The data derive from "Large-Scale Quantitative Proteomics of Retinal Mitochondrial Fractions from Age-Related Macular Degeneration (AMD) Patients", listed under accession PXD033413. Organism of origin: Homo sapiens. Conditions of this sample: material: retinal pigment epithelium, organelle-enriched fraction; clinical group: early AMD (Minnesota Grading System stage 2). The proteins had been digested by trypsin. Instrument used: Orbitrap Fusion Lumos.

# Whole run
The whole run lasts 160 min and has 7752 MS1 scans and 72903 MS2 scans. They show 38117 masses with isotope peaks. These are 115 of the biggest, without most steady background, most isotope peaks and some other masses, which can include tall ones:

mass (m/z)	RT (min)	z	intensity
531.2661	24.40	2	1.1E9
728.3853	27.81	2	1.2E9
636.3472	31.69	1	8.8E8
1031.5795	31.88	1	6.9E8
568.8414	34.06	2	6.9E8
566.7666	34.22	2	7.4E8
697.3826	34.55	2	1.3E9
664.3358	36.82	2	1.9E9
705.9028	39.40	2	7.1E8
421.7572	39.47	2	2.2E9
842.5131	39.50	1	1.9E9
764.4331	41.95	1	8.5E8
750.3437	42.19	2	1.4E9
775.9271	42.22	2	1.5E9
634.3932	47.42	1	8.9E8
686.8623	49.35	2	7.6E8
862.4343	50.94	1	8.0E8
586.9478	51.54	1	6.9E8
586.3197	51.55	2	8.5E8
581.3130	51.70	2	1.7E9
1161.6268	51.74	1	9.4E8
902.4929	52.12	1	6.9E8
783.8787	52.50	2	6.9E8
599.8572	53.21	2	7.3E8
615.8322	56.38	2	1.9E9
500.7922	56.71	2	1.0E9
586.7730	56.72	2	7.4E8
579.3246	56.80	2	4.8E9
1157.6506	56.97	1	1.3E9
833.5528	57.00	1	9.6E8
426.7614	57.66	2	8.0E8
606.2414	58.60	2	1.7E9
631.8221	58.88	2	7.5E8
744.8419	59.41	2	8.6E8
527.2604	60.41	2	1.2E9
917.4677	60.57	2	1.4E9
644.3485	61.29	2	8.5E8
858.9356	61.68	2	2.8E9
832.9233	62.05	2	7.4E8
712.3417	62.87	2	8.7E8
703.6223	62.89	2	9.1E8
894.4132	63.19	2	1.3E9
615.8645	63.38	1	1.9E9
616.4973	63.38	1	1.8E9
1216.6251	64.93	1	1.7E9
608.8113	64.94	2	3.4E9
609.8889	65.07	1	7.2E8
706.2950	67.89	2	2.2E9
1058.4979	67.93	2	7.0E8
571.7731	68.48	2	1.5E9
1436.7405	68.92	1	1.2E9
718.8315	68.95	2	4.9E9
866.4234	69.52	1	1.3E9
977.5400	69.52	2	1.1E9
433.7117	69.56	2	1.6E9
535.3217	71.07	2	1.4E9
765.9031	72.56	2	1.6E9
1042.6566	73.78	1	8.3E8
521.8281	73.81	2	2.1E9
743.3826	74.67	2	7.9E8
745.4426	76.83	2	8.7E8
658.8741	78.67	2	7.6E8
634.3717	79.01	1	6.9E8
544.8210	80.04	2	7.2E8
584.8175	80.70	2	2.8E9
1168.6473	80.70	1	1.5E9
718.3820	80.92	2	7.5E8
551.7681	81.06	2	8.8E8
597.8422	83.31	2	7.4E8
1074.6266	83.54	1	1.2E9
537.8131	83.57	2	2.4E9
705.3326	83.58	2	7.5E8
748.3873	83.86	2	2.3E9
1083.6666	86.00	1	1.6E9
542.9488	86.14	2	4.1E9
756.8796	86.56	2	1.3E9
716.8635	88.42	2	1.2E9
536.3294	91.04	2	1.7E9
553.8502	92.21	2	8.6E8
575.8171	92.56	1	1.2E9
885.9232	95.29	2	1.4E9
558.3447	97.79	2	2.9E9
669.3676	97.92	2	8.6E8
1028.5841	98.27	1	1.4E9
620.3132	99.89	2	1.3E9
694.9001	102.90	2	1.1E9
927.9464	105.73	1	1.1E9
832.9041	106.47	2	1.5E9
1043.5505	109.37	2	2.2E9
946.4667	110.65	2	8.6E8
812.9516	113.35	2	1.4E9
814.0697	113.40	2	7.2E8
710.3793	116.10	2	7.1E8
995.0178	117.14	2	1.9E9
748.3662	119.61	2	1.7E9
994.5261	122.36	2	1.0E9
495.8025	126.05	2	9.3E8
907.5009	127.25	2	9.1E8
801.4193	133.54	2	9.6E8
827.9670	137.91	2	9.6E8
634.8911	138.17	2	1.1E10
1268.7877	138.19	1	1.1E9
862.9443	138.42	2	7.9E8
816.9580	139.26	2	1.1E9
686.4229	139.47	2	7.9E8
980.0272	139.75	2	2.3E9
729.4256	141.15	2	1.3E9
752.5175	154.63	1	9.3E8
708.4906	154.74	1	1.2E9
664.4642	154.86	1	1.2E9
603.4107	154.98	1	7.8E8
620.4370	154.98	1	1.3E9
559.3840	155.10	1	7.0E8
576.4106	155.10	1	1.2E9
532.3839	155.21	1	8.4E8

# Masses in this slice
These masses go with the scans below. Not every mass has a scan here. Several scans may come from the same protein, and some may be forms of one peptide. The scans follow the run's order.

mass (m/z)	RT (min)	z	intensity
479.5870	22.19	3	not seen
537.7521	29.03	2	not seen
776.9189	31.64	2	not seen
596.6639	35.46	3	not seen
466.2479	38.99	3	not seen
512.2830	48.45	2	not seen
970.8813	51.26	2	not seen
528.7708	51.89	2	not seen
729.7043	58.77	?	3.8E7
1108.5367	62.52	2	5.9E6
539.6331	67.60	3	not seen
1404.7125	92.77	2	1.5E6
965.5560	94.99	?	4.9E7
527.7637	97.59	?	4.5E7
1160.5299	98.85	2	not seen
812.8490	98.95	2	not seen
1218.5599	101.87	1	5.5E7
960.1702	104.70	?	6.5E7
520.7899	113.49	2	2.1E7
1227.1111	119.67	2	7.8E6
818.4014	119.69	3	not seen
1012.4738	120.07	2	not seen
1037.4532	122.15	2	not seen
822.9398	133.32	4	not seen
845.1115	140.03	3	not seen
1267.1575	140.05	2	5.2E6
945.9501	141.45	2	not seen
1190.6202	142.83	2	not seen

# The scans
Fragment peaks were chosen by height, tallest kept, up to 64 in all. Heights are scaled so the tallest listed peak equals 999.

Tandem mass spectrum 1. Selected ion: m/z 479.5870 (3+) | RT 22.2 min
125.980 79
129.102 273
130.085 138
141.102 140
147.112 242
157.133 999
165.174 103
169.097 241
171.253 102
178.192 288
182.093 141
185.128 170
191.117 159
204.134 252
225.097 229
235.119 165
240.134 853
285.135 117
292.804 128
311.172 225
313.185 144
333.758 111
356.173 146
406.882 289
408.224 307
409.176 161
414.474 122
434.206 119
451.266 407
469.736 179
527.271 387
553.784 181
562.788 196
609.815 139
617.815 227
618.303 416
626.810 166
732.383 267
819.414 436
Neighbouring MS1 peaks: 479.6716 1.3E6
Peptide: ALQAPHSPSKTDGK [near certain, 99%]
Protein: Pre-B-cell leukemia transcription factor-interacting protein 1 (PBXIP1, Q96AQ6)
Explained peaks:
m/z 129.102: y1-H2O
m/z 130.085: y1-NH3
m/z 141.102: int AP-CO
m/z 147.112: y1
m/z 157.133: a2
m/z 169.097: int AP
m/z 185.128: b2
m/z 204.134: y2
m/z 225.097: int HS
m/z 235.119: int PH
m/z 313.185: b3
m/z 469.736: y9-H2O++
m/z 527.271: y10++
m/z 553.784: y11-H2O++
m/z 562.788: y11++
m/z 617.815: y12-H2O++
m/z 618.303: y6-NH3
m/z 626.810: y12++
m/z 732.383: y7
m/z 819.414: y8

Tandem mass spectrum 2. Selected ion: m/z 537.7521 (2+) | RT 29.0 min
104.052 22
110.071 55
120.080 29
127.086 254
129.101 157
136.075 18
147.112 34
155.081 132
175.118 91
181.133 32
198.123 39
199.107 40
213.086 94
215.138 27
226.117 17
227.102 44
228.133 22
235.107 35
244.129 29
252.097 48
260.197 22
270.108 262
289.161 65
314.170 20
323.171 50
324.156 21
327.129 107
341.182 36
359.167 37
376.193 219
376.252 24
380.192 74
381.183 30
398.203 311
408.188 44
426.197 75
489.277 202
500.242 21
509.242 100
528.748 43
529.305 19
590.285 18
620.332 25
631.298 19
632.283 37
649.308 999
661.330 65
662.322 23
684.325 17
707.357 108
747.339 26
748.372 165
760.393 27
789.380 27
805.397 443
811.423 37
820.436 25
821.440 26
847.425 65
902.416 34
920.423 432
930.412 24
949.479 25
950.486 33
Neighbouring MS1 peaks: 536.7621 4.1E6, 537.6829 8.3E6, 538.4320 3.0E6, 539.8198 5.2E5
Peptide: GPDGVC(cam)LSGGR [near certain, 99%]
Protein: Pre-B-cell leukemia transcription factor-interacting protein 1 (PBXIP1, Q96AQ6)
Explained peaks:
m/z 127.086: a2
m/z 155.081: b2
m/z 175.118: y1
m/z 213.086: int PD
m/z 252.097: b3-H2O
m/z 270.108: b3
m/z 289.161: y3
m/z 327.129: b4
m/z 359.167: y4-NH3
m/z 376.193: y4
m/z 398.203: a5
m/z 408.188: b5-H2O
m/z 426.197: b5
m/z 489.277: y5
m/z 509.242: y10++
m/z 528.748: p-H2O++
m/z 631.298: y6-H2O
m/z 632.283: y6-NH3
m/z 649.308: y6
m/z 748.372: y7
m/z 805.397: y8
m/z 902.416: y9-H2O
m/z 920.423: y9

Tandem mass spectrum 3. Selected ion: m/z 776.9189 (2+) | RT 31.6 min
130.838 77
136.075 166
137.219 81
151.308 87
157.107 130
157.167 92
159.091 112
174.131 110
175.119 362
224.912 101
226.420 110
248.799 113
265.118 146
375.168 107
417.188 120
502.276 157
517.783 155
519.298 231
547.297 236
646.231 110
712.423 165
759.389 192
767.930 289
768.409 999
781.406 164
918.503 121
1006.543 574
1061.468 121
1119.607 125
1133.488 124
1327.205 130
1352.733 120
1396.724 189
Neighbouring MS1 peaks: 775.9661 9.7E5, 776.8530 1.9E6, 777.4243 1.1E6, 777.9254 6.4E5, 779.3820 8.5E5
Peptide: RYNIPHGPVVGSTR [very likely, 90%]
Protein: Emerin (EMD, P50402)
Explained peaks:
m/z 136.075: immonium Y
m/z 157.107: y1-H2O
m/z 175.119: y1
m/z 417.188: b3-NH3
m/z 517.783: b9++
m/z 519.298: y5
m/z 547.297: b4
m/z 767.930: p-H2O++
m/z 768.409: p-NH3++
m/z 781.406: b6
m/z 1006.543: y10
m/z 1119.607: y11
m/z 1396.724: y13

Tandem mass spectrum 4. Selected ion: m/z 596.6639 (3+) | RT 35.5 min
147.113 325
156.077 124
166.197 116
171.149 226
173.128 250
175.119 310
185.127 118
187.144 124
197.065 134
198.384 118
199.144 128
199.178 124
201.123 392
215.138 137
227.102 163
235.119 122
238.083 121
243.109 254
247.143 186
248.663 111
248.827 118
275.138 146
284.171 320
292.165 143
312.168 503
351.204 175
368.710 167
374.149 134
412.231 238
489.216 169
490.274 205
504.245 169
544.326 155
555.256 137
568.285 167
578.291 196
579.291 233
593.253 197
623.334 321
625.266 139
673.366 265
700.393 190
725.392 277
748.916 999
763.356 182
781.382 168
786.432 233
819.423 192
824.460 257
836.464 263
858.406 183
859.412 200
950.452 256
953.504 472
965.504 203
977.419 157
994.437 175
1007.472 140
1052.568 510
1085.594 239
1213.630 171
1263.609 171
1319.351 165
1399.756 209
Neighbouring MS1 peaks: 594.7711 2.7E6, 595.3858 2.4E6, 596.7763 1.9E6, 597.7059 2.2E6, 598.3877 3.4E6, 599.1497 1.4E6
Peptide: KYPPHLVEVEAIQHK [near certain, 99%]
Protein: Unconventional myosin-VIIa (MYO7A, Q13402)
Explained peaks:
m/z 147.113: y1
m/z 275.138: b2-NH3
m/z 284.171: y2
m/z 292.165: b2
m/z 312.168: b5++
m/z 368.710: b6++
m/z 412.231: y3
m/z 544.326: int PPHLV
m/z 623.334: b5
m/z 673.366: int PPHLVE
m/z 700.393: y12++
m/z 725.392: y6
m/z 748.916: y13++
m/z 824.460: y7
m/z 953.504: y8
m/z 1052.568: y9
m/z 1399.756: y12

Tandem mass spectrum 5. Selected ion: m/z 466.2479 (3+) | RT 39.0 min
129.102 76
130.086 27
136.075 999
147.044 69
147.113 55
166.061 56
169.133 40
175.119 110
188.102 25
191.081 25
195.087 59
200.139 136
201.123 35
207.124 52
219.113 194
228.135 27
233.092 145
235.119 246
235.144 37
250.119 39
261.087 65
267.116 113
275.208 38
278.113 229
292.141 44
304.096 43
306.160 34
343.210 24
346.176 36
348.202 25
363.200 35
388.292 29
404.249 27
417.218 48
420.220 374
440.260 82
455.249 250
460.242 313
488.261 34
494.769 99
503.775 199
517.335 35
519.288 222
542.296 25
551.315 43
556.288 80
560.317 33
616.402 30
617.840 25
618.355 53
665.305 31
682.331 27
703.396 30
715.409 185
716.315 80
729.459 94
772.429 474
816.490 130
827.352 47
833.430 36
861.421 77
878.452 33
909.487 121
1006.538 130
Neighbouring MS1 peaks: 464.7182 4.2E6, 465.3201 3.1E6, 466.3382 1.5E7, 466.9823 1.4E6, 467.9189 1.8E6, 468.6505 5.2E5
Compared with scan 3, this peptide measures about 156.10 Da lighter. Shared peaks include scan 3's y1, y5 and y10.
Peptide: YNIPHGPVVGSTR [near certain, 99%]
Protein: Emerin (EMD, P50402)
Explained peaks:
m/z 136.075: immonium Y
m/z 175.119: y1
m/z 195.087: int HG
m/z 200.139: int NI-CO
m/z 207.124: int PH-CO
m/z 228.135: int NI
m/z 235.119: int PH
m/z 250.119: a2
m/z 261.087: b2-NH3
m/z 278.113: b2
m/z 292.141: int PHG
m/z 348.202: int IPH
m/z 363.200: y3
m/z 420.220: y4
m/z 455.249: y9++
m/z 460.242: p-H2O+++
m/z 488.261: int PHGPV
m/z 494.769: y10-H2O++
m/z 503.775: y10++
m/z 519.288: y5
m/z 551.315: y11-H2O++
m/z 560.317: y11++
m/z 618.355: y6
m/z 665.305: b6-NH3
m/z 682.331: b6
m/z 715.409: y7
m/z 772.429: y8
m/z 861.421: b8-NH3
m/z 878.452: b8
m/z 909.487: y9
m/z 1006.538: y10

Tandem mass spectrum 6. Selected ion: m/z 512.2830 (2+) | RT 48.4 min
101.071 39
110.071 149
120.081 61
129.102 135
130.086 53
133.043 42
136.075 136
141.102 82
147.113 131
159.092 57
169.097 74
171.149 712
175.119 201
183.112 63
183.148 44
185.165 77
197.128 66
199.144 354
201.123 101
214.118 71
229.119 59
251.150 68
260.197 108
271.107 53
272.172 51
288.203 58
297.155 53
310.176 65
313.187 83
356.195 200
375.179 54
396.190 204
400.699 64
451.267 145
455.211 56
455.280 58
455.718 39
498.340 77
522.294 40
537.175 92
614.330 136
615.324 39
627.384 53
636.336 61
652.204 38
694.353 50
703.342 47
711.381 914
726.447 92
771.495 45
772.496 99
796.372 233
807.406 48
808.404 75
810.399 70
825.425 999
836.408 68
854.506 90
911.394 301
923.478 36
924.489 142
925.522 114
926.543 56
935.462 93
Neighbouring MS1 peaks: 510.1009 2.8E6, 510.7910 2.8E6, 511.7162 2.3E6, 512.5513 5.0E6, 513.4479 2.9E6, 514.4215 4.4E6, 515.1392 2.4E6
Peptide: VVNPYYLR [near certain, 99%]
Protein: 5'-AMP-activated protein kinase catalytic subunit alpha-1 (PRKAA1, Q13131)
Explained peaks:
m/z 136.075: immonium Y
m/z 171.149: a2
m/z 175.119: y1
m/z 199.144: b2
m/z 214.118: int VN
m/z 288.203: y2
m/z 313.187: b3
m/z 356.195: y5++
m/z 451.267: y3
m/z 614.330: y4
m/z 694.353: y5-NH3
m/z 711.381: y5
m/z 808.404: y6-NH3
m/z 825.425: y6
m/z 924.489: y7

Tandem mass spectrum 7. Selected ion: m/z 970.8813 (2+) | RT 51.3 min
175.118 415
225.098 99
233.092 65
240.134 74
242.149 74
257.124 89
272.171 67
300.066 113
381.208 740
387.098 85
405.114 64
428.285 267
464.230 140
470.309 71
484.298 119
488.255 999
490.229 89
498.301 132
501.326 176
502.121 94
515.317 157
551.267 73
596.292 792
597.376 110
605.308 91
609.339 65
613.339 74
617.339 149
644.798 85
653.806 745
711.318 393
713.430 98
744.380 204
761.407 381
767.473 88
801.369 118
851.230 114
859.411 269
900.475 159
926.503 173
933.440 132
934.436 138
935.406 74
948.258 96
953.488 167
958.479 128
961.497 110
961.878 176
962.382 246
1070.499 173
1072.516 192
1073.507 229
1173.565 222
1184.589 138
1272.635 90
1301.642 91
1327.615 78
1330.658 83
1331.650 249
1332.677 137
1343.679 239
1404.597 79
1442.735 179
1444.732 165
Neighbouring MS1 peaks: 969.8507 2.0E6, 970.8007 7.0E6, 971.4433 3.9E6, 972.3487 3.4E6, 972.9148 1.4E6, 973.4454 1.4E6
Peptide: C(pyrocam)SSSDDDTDVDMEGLRR [likely, 70%]
Protein: Pre-B-cell leukemia transcription factor-interacting protein 1 (PBXIP1, Q96AQ6), if the peptide is right
Explained peaks:
m/z 175.118: y1
m/z 300.066: b3-H2O
m/z 387.098: b4-H2O
m/z 484.298: y4-NH3
m/z 488.255: y8++
m/z 501.326: y4
m/z 502.121: b5-H2O
m/z 596.292: y10++
m/z 613.339: y5-NH3
m/z 644.798: y11-H2O++
m/z 653.806: y11++
m/z 711.318: y12++
m/z 744.380: y6-NH3
m/z 761.407: y6
m/z 851.230: b8
m/z 859.411: y7-NH3
m/z 948.258: b9-H2O
m/z 958.479: y8-NH3
m/z 961.878: p-H2O++
m/z 962.382: p-H2O++ 13C
m/z 1072.516: y9-H2O
m/z 1073.507: y9-NH3
m/z 1173.565: y10-H2O
m/z 1404.597: y12-NH3

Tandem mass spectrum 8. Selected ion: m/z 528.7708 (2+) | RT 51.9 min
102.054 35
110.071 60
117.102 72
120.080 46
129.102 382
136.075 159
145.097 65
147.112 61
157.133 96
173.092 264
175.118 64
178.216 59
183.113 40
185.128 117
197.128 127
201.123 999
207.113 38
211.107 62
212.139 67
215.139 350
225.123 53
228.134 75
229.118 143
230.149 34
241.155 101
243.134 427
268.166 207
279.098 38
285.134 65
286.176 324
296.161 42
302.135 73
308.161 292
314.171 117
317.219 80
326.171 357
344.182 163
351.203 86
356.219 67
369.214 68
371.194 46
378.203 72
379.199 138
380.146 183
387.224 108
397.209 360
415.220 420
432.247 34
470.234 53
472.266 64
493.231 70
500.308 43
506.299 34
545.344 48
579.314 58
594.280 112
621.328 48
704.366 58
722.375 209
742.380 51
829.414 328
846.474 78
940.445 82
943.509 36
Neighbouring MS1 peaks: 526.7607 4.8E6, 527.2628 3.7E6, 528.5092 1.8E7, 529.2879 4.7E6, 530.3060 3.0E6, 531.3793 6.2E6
Peptide: VQSYFDGIK [near certain, 99%]
Protein: Presenilin-associated rhomboid-like protein, mitochondrial (PARL, Q9H300)
Explained peaks:
m/z 120.080: immonium F
m/z 129.102: y1-H2O
m/z 136.075: immonium Y
m/z 147.112: y1
m/z 211.107: b2-NH3
m/z 228.134: b2
m/z 317.219: y3
m/z 415.220: y4-NH3
m/z 432.247: y4
m/z 470.234: y8-H2O++
m/z 579.314: y5
m/z 742.380: y6
m/z 829.414: y7
m/z 940.445: y8-NH3

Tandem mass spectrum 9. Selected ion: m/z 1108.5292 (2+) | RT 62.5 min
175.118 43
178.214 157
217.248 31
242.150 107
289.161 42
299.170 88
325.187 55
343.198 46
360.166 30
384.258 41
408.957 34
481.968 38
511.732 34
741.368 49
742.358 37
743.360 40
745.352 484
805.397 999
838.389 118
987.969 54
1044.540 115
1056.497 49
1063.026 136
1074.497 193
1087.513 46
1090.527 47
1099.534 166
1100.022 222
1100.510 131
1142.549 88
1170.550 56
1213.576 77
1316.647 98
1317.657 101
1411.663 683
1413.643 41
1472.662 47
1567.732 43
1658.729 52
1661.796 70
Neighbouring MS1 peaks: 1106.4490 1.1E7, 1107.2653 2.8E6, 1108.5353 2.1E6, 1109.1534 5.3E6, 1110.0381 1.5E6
Against scan 2, this peptide measures about 1141.55 Da heavier. The peaks in common include that scan's y1, y3 and y8. Moved by the same mass: that scan's b3 to 1411.663 (b13 here), b5 to 1567.732 (b15 here).
Peptide: LQGLEADC(cam)VRGPDGVC(cam)LSGGR [very likely, 90%]
Protein: Pre-B-cell leukemia transcription factor-interacting protein 1 (PBXIP1, Q96AQ6)
Explained peaks:
m/z 175.118: y1
m/z 242.150: b2
m/z 289.161: y3
m/z 299.170: b3
m/z 745.352: y14++
m/z 805.397: y8
m/z 838.389: y16++
m/z 987.969: y19++
m/z 1056.497: y11-H2O
m/z 1074.497: y11
m/z 1099.534: p-H2O++
m/z 1100.022: p-NH3++
m/z 1142.549: b10
m/z 1213.576: y12-NH3
m/z 1411.663: b13
m/z 1472.662: y14-NH3
m/z 1567.732: b15
m/z 1658.729: y16-NH3

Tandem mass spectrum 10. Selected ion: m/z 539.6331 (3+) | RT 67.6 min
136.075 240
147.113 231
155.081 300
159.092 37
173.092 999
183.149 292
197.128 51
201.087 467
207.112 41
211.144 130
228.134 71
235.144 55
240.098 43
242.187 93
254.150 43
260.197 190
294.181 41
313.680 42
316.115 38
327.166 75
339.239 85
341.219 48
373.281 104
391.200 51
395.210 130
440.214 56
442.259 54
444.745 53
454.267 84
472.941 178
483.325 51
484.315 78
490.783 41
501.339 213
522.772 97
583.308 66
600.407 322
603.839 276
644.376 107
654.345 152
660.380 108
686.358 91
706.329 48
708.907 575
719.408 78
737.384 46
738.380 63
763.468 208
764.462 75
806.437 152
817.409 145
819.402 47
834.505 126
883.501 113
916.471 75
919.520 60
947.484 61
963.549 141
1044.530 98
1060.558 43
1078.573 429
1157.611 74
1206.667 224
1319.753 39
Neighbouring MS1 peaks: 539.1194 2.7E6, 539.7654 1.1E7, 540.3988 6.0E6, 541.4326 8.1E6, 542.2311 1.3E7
Peptide: AEPLKDEAYVQILK [near certain, 99%]
Protein: Unconventional myosin-VIIa (MYO7A, Q13402)
Explained peaks:
m/z 136.075: immonium Y
m/z 147.113: y1
m/z 173.092: a2
m/z 183.149: int PL-CO
m/z 201.087: b2
m/z 211.144: int PL
m/z 228.134: int VQ
m/z 242.187: y2-H2O
m/z 260.197: y2
m/z 316.115: int DEA
m/z 339.239: int PLK
m/z 341.219: int VQI
m/z 373.281: y3
m/z 391.200: int YVQ
m/z 454.267: int PLKD
m/z 472.941: y12+++
m/z 483.325: y4-H2O
m/z 484.315: y4-NH3
m/z 501.339: y4
m/z 583.308: int PLKDE
m/z 600.407: y5
m/z 603.839: y10++
m/z 654.345: b6
m/z 660.380: y11++
m/z 708.907: y12++
m/z 763.468: y6
m/z 834.505: y7
m/z 963.549: y8
m/z 1060.558: y9-H2O
m/z 1078.573: y9
m/z 1206.667: y10
m/z 1319.753: y11

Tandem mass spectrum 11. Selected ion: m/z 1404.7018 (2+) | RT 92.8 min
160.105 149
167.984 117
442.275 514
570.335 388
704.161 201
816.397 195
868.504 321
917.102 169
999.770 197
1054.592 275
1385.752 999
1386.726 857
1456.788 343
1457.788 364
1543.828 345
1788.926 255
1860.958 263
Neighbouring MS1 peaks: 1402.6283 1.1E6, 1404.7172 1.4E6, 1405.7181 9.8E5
Peptide: ALGEAASFSNASSASAPAYSVQAVGAPGLR isolated at M+1 [very likely, 90%]
Protein: Vacuolar fusion protein MON1 homolog B (MON1B, Q7L1V2)
Explained peaks:
m/z 442.275: y4
m/z 570.335: y6
m/z 816.397: b9-H2O
m/z 868.504: y9
m/z 1054.592: y11
m/z 1385.752: y14
m/z 1456.788: y15
m/z 1457.788: y15 13C
m/z 1543.828: y16
m/z 1788.926: y19

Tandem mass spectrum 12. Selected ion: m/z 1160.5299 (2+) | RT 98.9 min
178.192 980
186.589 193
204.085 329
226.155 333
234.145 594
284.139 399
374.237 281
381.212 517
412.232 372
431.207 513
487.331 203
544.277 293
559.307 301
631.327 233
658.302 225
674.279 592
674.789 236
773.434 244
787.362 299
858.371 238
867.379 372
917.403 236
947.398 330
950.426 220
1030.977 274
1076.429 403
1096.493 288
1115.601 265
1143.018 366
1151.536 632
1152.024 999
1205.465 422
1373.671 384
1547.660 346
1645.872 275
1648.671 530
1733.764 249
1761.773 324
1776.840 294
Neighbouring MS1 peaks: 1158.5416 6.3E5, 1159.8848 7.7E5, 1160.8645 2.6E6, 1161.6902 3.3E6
Peptide: KPWFLTNEVEEC(cam)ENYFSK [near certain, 99%]
Protein: NAD-capped RNA hydrolase NUDT12 (NUDT12, Q9BQG2)
Explained peaks:
m/z 226.155: b2
m/z 234.145: y2
m/z 284.139: int PW
m/z 381.212: y3
m/z 412.232: b3
m/z 431.207: int PWF
m/z 544.277: y4
m/z 559.307: b4
m/z 773.434: b6
m/z 787.362: y6
m/z 947.398: y7
m/z 1076.429: y8
m/z 1096.493: y17++
m/z 1115.601: b9
m/z 1151.536: p-H2O++
m/z 1152.024: p-NH3++
m/z 1205.465: y9
m/z 1373.671: b11
m/z 1547.660: y12
m/z 1648.671: y13
m/z 1761.773: y14

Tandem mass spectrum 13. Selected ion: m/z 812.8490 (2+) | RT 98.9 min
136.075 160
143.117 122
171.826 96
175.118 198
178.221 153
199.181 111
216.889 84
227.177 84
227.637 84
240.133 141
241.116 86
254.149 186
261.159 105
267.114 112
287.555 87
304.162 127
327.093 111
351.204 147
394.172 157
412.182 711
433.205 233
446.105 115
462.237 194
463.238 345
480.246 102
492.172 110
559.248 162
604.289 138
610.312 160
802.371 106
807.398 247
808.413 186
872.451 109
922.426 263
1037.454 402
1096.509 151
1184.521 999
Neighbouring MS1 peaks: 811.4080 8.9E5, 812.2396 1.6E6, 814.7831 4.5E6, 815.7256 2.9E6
Peptide: no confident match

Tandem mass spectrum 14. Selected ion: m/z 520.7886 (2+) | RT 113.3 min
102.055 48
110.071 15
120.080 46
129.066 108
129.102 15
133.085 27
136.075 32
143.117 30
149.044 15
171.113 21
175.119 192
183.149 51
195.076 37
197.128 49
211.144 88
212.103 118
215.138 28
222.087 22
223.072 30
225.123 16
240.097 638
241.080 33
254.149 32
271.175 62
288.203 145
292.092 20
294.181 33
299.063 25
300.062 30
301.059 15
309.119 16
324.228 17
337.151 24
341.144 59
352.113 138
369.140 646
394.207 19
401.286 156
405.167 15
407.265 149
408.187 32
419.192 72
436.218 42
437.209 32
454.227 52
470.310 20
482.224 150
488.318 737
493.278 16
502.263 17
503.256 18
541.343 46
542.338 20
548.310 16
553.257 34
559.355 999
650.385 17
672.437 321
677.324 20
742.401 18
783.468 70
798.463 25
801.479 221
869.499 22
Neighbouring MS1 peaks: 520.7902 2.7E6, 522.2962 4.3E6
Peptide: (pyro)-QQELASLLR [near certain, 99%]
Protein: Pre-B-cell leukemia transcription factor-interacting protein 1 (PBXIP1, Q96AQ6)
Explained peaks:
m/z 102.055: immonium E
m/z 175.119: y1
m/z 212.103: a2
m/z 222.087: b2-H2O
m/z 223.072: b2-NH3
m/z 240.097: b2
m/z 271.175: y2-NH3
m/z 288.203: y2
m/z 341.144: a3
m/z 352.113: b3-NH3
m/z 369.140: b3
m/z 401.286: y3
m/z 454.227: a4
m/z 470.310: y4-H2O
m/z 482.224: b4
m/z 488.318: y4
m/z 541.343: y5-H2O
m/z 553.257: b5
m/z 559.355: y5
m/z 672.437: y6
m/z 783.468: y7-H2O
m/z 801.479: y7

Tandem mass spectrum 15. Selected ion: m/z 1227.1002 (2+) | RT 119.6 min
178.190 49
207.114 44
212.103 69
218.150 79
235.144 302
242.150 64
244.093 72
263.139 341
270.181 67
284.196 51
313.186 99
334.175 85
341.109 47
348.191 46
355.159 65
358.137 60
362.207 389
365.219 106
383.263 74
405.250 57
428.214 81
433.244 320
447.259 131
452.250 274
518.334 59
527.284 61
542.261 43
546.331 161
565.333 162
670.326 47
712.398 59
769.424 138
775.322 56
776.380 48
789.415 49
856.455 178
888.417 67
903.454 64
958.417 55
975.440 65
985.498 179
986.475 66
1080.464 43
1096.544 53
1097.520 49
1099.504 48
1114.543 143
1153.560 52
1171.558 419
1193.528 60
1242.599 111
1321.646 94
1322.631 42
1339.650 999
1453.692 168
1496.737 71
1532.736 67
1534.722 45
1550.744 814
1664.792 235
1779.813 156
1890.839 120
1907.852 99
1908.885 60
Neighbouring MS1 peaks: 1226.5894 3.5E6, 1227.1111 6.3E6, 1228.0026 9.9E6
Peptide: YVVALQDNPNPAGEESGFLSFAK [near certain, 99%]
Protein: Unconventional myosin-VIIa (MYO7A, Q13402)
Explained peaks:
m/z 212.103: int NP
m/z 218.150: y2
m/z 235.144: a2
m/z 242.150: int LQ
m/z 244.093: int QD
m/z 263.139: b2
m/z 270.181: int VVA
m/z 284.196: int VAL
m/z 313.186: int ALQ
m/z 348.191: y3-NH3
m/z 355.159: int PAGE
m/z 358.137: int QDN
m/z 362.207: b3
m/z 365.219: y3
m/z 383.263: int VVAL
m/z 405.250: a4
m/z 428.214: int ALQD
m/z 433.244: b4
m/z 452.250: y4
m/z 518.334: a5
m/z 546.331: b5
m/z 565.333: y5
m/z 670.326: y13++
m/z 712.398: y6
m/z 769.424: y7
m/z 789.415: b7
m/z 856.455: y8
m/z 903.454: b8
m/z 985.498: y9
m/z 1096.544: b10-H2O
m/z 1097.520: b10-NH3
m/z 1114.543: b10
m/z 1153.560: y11-H2O
m/z 1171.558: y11
m/z 1242.599: y12
m/z 1321.646: b13-H2O
m/z 1322.631: b13-NH3
m/z 1339.650: b13
m/z 1453.692: y14
m/z 1532.736: y15-H2O
m/z 1550.744: y15
m/z 1664.792: y16
m/z 1779.813: y17
m/z 1890.839: y18-NH3

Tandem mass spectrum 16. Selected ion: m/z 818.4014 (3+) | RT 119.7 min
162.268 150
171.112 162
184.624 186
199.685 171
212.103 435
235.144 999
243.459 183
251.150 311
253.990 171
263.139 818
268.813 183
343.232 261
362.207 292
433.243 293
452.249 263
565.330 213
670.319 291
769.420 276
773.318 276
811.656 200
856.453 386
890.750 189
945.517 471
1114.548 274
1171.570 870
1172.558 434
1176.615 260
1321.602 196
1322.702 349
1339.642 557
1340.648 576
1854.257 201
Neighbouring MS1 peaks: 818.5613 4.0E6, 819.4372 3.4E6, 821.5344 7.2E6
Same neutral mass as scan 15, in a different charge state and at about the same time. The peaks in common include that scan's b10, b13, y4, y5, y7, y8, y11 and y13++.
Peptide: YVVALQDNPNPAGEESGFLSFAK [very likely, 90%]
Protein: Unconventional myosin-VIIa (MYO7A, Q13402)
Explained peaks:
m/z 171.112: int VA
m/z 212.103: int NP
m/z 235.144: a2
m/z 263.139: b2
m/z 362.207: b3
m/z 433.243: b4
m/z 452.249: y4
m/z 565.330: y5
m/z 670.319: y13++
m/z 769.420: y7
m/z 856.453: y8
m/z 1114.548: b10
m/z 1171.570: y11
m/z 1339.642: b13
m/z 1340.648: b13 13C

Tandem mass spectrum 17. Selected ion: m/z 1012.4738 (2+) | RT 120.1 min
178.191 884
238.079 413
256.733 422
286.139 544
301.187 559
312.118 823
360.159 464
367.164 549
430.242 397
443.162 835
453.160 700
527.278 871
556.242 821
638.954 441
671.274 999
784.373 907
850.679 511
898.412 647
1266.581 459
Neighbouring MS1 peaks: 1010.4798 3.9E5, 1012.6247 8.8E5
Peptide: (pyro)-QEAMIDIIQTNPC(cam)PEGPK [very likely, 90%]
Protein: FYN-binding protein 2 (FYB2, Q5VWT5)
Explained peaks:
m/z 301.187: y3
m/z 312.118: b3
m/z 360.159: int MID
m/z 443.162: b4
m/z 527.278: y5
m/z 556.242: b5
m/z 671.274: b6
m/z 784.373: y7
m/z 898.412: y8

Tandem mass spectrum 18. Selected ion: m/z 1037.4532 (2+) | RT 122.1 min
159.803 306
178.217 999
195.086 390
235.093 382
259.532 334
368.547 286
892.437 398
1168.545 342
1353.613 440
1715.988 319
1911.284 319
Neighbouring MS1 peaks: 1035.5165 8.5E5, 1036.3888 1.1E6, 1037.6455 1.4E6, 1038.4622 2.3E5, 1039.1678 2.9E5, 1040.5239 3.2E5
Peptide: KASAFNSWFENAEEDLTD [toss-up, 60%]
Protein: Spectrin alpha chain, non-erythrocytic 1 (SPTAN1, Q13813), if the peptide is right
Explained peaks:
m/z 235.093: y2
m/z 892.437: b8
m/z 1168.545: b10
m/z 1353.613: b12

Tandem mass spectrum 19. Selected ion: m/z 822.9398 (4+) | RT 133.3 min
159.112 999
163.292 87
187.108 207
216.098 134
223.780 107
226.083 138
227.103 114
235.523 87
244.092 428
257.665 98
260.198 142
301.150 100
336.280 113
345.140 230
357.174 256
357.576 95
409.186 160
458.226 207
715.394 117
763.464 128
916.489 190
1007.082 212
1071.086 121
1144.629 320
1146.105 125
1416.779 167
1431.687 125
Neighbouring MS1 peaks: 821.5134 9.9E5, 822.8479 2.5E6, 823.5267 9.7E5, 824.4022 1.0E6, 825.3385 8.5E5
Peptide: SVNELTDQIFEGPLKAEPLKDEAYVQILK isolated at M+1 [toss-up, 60%]
Protein: Unconventional myosin-VIIa (MYO7A, Q13402), if the peptide is right
Explained peaks:
m/z 159.112: a2
m/z 187.108: b2
m/z 260.198: y2
m/z 301.150: b3
m/z 345.140: int TDQ
m/z 357.174: int NEL
m/z 458.226: int NELT
m/z 763.464: y6
m/z 1071.086: y19++
m/z 1144.629: y20++

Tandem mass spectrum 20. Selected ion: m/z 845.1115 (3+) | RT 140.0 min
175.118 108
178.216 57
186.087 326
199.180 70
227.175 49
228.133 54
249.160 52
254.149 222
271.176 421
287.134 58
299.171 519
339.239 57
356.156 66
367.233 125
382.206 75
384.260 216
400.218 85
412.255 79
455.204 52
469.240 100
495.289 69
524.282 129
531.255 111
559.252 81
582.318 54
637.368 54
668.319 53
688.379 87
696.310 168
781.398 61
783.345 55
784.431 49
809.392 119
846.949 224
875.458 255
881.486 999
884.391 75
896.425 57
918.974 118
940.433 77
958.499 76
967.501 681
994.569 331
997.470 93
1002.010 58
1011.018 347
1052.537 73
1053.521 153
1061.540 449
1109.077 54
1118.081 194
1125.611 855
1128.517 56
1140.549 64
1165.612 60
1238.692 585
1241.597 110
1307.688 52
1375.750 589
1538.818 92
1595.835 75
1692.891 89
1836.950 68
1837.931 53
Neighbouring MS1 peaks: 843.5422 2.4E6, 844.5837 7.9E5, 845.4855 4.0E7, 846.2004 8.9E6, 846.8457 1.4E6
Peptide: GGALLTSPSGPGYHIMLPFITTFR [near certain, 99%]
Protein: Erlin-1 (ERLIN1, O75477)
Explained peaks:
m/z 175.118: y1
m/z 186.087: b3
m/z 199.180: int LL-CO
m/z 227.175: int LL
m/z 271.176: a4
m/z 299.171: b4
m/z 384.260: a5
m/z 412.255: b5
m/z 455.204: int PGYH
m/z 495.289: b6-H2O
m/z 524.282: y4
m/z 559.252: int PSGPGY
m/z 582.318: b7-H2O
m/z 637.368: y5
m/z 688.379: y11++
m/z 846.949: y14++
m/z 875.458: b18++
m/z 881.486: y7
m/z 918.974: y16++
m/z 958.499: y17-H2O++
m/z 967.501: y17++
m/z 994.569: y8
m/z 1002.010: y18-H2O++
m/z 1011.018: y18++
m/z 1052.537: y19-H2O++
m/z 1061.540: y19++
m/z 1109.077: y20-H2O++
m/z 1118.081: y20++
m/z 1125.611: y9
m/z 1165.612: y21-H2O++
m/z 1238.692: y10
m/z 1375.750: y11
m/z 1538.818: y12
m/z 1595.835: y13
m/z 1692.891: y14
m/z 1836.950: y16

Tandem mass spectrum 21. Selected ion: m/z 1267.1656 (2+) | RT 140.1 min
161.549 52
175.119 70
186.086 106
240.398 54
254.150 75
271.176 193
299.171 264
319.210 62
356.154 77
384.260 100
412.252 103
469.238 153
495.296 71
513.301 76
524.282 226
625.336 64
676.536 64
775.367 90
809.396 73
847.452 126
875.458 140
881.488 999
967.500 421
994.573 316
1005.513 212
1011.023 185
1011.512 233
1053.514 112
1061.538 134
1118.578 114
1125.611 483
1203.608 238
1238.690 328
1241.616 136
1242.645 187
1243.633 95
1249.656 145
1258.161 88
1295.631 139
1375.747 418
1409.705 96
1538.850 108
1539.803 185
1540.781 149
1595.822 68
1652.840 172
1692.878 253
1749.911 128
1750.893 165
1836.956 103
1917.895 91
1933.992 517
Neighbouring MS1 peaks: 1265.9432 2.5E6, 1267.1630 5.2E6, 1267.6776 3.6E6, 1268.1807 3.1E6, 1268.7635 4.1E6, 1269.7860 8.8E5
Same neutral mass as scan 20, at another charge and at about the same time. The peaks in common include that scan's y10, y11, y13, y14, y16, y17++, y18++ and y19++.
Peptide: GGALLTSPSGPGYHIMLPFITTFR [near certain, 99%]
Protein: Erlin-1 (ERLIN1, O75477)
Explained peaks:
m/z 175.119: y1
m/z 186.086: b3
m/z 271.176: a4
m/z 299.171: b4
m/z 384.260: a5
m/z 412.252: b5
m/z 495.296: b6-H2O
m/z 513.301: b6
m/z 524.282: y4
m/z 875.458: b18++
m/z 881.488: y7
m/z 967.500: y17++
m/z 994.573: y8
m/z 1005.513: b20++
m/z 1011.023: y18++
m/z 1061.538: y19++
m/z 1125.611: y9
m/z 1238.690: y10
m/z 1258.161: p-H2O++
m/z 1295.631: b14
m/z 1375.747: y11
m/z 1595.822: y13
m/z 1652.840: b17
m/z 1692.878: y14
m/z 1749.911: b18
m/z 1836.956: y16
m/z 1933.992: y17

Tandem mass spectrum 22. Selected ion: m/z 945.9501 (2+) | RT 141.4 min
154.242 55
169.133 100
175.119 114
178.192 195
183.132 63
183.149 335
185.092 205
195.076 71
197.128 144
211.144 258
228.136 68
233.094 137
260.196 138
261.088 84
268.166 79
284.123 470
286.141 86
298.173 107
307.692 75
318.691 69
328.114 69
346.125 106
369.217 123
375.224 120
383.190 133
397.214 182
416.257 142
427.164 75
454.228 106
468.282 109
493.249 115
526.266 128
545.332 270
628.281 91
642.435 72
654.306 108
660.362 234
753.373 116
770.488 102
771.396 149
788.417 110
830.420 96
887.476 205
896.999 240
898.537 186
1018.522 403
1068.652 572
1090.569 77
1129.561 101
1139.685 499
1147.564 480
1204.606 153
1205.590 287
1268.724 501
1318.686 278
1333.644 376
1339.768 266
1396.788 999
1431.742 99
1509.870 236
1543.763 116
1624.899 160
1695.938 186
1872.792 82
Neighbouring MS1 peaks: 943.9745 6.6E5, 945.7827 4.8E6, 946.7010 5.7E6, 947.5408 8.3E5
Peptide: EMSPLWEMVQDGIDLK [near certain, 99%]
Protein: Cysteine desulfurase (NFS1, Q9Y697)
Explained peaks:
m/z 233.094: a2
m/z 260.196: y2
m/z 261.088: b2
m/z 286.141: int DGI
m/z 298.173: int SPL
m/z 375.224: y3
m/z 427.164: b4-H2O
m/z 526.266: int PLWE
m/z 545.332: y5
m/z 660.362: y6
m/z 771.396: y7-NH3
m/z 788.417: y7
m/z 887.476: y8
m/z 1018.522: y9
m/z 1129.561: y10-H2O
m/z 1147.564: y10
m/z 1333.644: y11
m/z 1543.763: y13
Probably co-isolated: VPADLGAEAGLQQLLGALR, 2+, precursor 946.53. Ions: y1 175.119, b2 197.128, b3 268.166, b4 383.190, b8 753.373, y7 770.488, y10 1068.652, y11 1139.685, y12 1268.724, y13 1339.768, y14 1396.788, y15 1509.870, y16 1624.899, y17 1695.938

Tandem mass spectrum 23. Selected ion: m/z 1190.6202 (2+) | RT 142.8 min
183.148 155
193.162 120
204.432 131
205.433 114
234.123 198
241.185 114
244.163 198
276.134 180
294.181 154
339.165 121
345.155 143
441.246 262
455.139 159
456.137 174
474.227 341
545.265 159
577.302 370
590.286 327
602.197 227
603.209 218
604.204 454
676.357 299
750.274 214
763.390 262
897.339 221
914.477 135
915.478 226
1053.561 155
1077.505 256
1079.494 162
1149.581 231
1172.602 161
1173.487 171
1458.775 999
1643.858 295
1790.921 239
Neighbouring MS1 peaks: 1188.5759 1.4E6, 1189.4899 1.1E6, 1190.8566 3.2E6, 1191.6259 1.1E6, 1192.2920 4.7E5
Peptide: NFTNLFGQPLVC(cam)LLSPTAYPK [very likely, 90%]
Protein: Protein SCAI (SCAI, Q8N9R8)
Explained peaks:
m/z 234.123: a2
m/z 244.163: y2
m/z 345.155: b3-H2O
m/z 590.286: b5
m/z 676.357: y6
m/z 763.390: y7
m/z 1149.581: y10
m/z 1458.775: y13
m/z 1643.858: y15
m/z 1790.921: y16

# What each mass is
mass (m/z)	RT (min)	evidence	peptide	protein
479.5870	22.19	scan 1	ALQAPHSPSKTDGK	PBXIP1
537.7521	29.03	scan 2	GPDGVC(cam)LSGGR	PBXIP1
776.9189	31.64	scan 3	RYNIPHGPVVGSTR	EMD
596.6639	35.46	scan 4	KYPPHLVEVEAIQHK	MYO7A
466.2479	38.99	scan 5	YNIPHGPVVGSTR	EMD
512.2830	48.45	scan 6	VVNPYYLR	PRKAA1
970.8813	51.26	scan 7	C(pyrocam)SSSDDDTDVDMEGLRR (uncertain)	PBXIP1, if the peptide is right
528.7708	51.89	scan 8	VQSYFDGIK	PARL
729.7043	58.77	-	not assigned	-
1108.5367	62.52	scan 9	LQGLEADC(cam)VRGPDGVC(cam)LSGGR	PBXIP1
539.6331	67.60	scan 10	AEPLKDEAYVQILK	MYO7A
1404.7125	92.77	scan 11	ALGEAASFSNASSASAPAYSVQAVGAPGLR isolated at M+1	MON1B
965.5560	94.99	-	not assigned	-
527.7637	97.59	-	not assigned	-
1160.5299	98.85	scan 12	KPWFLTNEVEEC(cam)ENYFSK	NUDT12
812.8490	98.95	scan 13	not assigned	-
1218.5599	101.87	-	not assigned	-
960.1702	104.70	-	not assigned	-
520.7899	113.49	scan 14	(pyro)-QQELASLLR	PBXIP1
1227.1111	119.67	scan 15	YVVALQDNPNPAGEESGFLSFAK	MYO7A
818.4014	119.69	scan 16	YVVALQDNPNPAGEESGFLSFAK	MYO7A
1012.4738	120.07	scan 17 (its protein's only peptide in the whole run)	(pyro)-QEAMIDIIQTNPC(cam)PEGPK	FYB2 (rests on one peptide)
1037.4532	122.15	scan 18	KASAFNSWFENAEEDLTD (uncertain)	SPTAN1, if the peptide is right
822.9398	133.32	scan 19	SVNELTDQIFEGPLKAEPLKDEAYVQILK isolated at M+1 (uncertain)	MYO7A, if the peptide is right
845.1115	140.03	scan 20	GGALLTSPSGPGYHIMLPFITTFR	ERLIN1
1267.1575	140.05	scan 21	GGALLTSPSGPGYHIMLPFITTFR	ERLIN1
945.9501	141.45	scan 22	EMSPLWEMVQDGIDLK	NFS1
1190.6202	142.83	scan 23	NFTNLFGQPLVC(cam)LLSPTAYPK	SCAI

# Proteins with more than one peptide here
- Scans 1, 2, 9 and 14: 4 peptides of Pre-B-cell leukemia transcription factor-interacting protein 1 (PBXIP1, Q96AQ6). These scans cover residues 37-50, 338-358 and 612-620 of its 731 residues. Scan 7 may belong here too.
- Scans 3 and 5: 2 peptides of Emerin (EMD, P50402). These scans cover residues 18-31 of its 254 residues.
- Scans 4, 10, 15 and 16: 3 peptides of Unconventional myosin-VIIa (MYO7A, Q13402). These scans cover residues 1607-1629, 1806-1819 and 1884-1898 of its 2215 residues. Scan 19 may belong here too.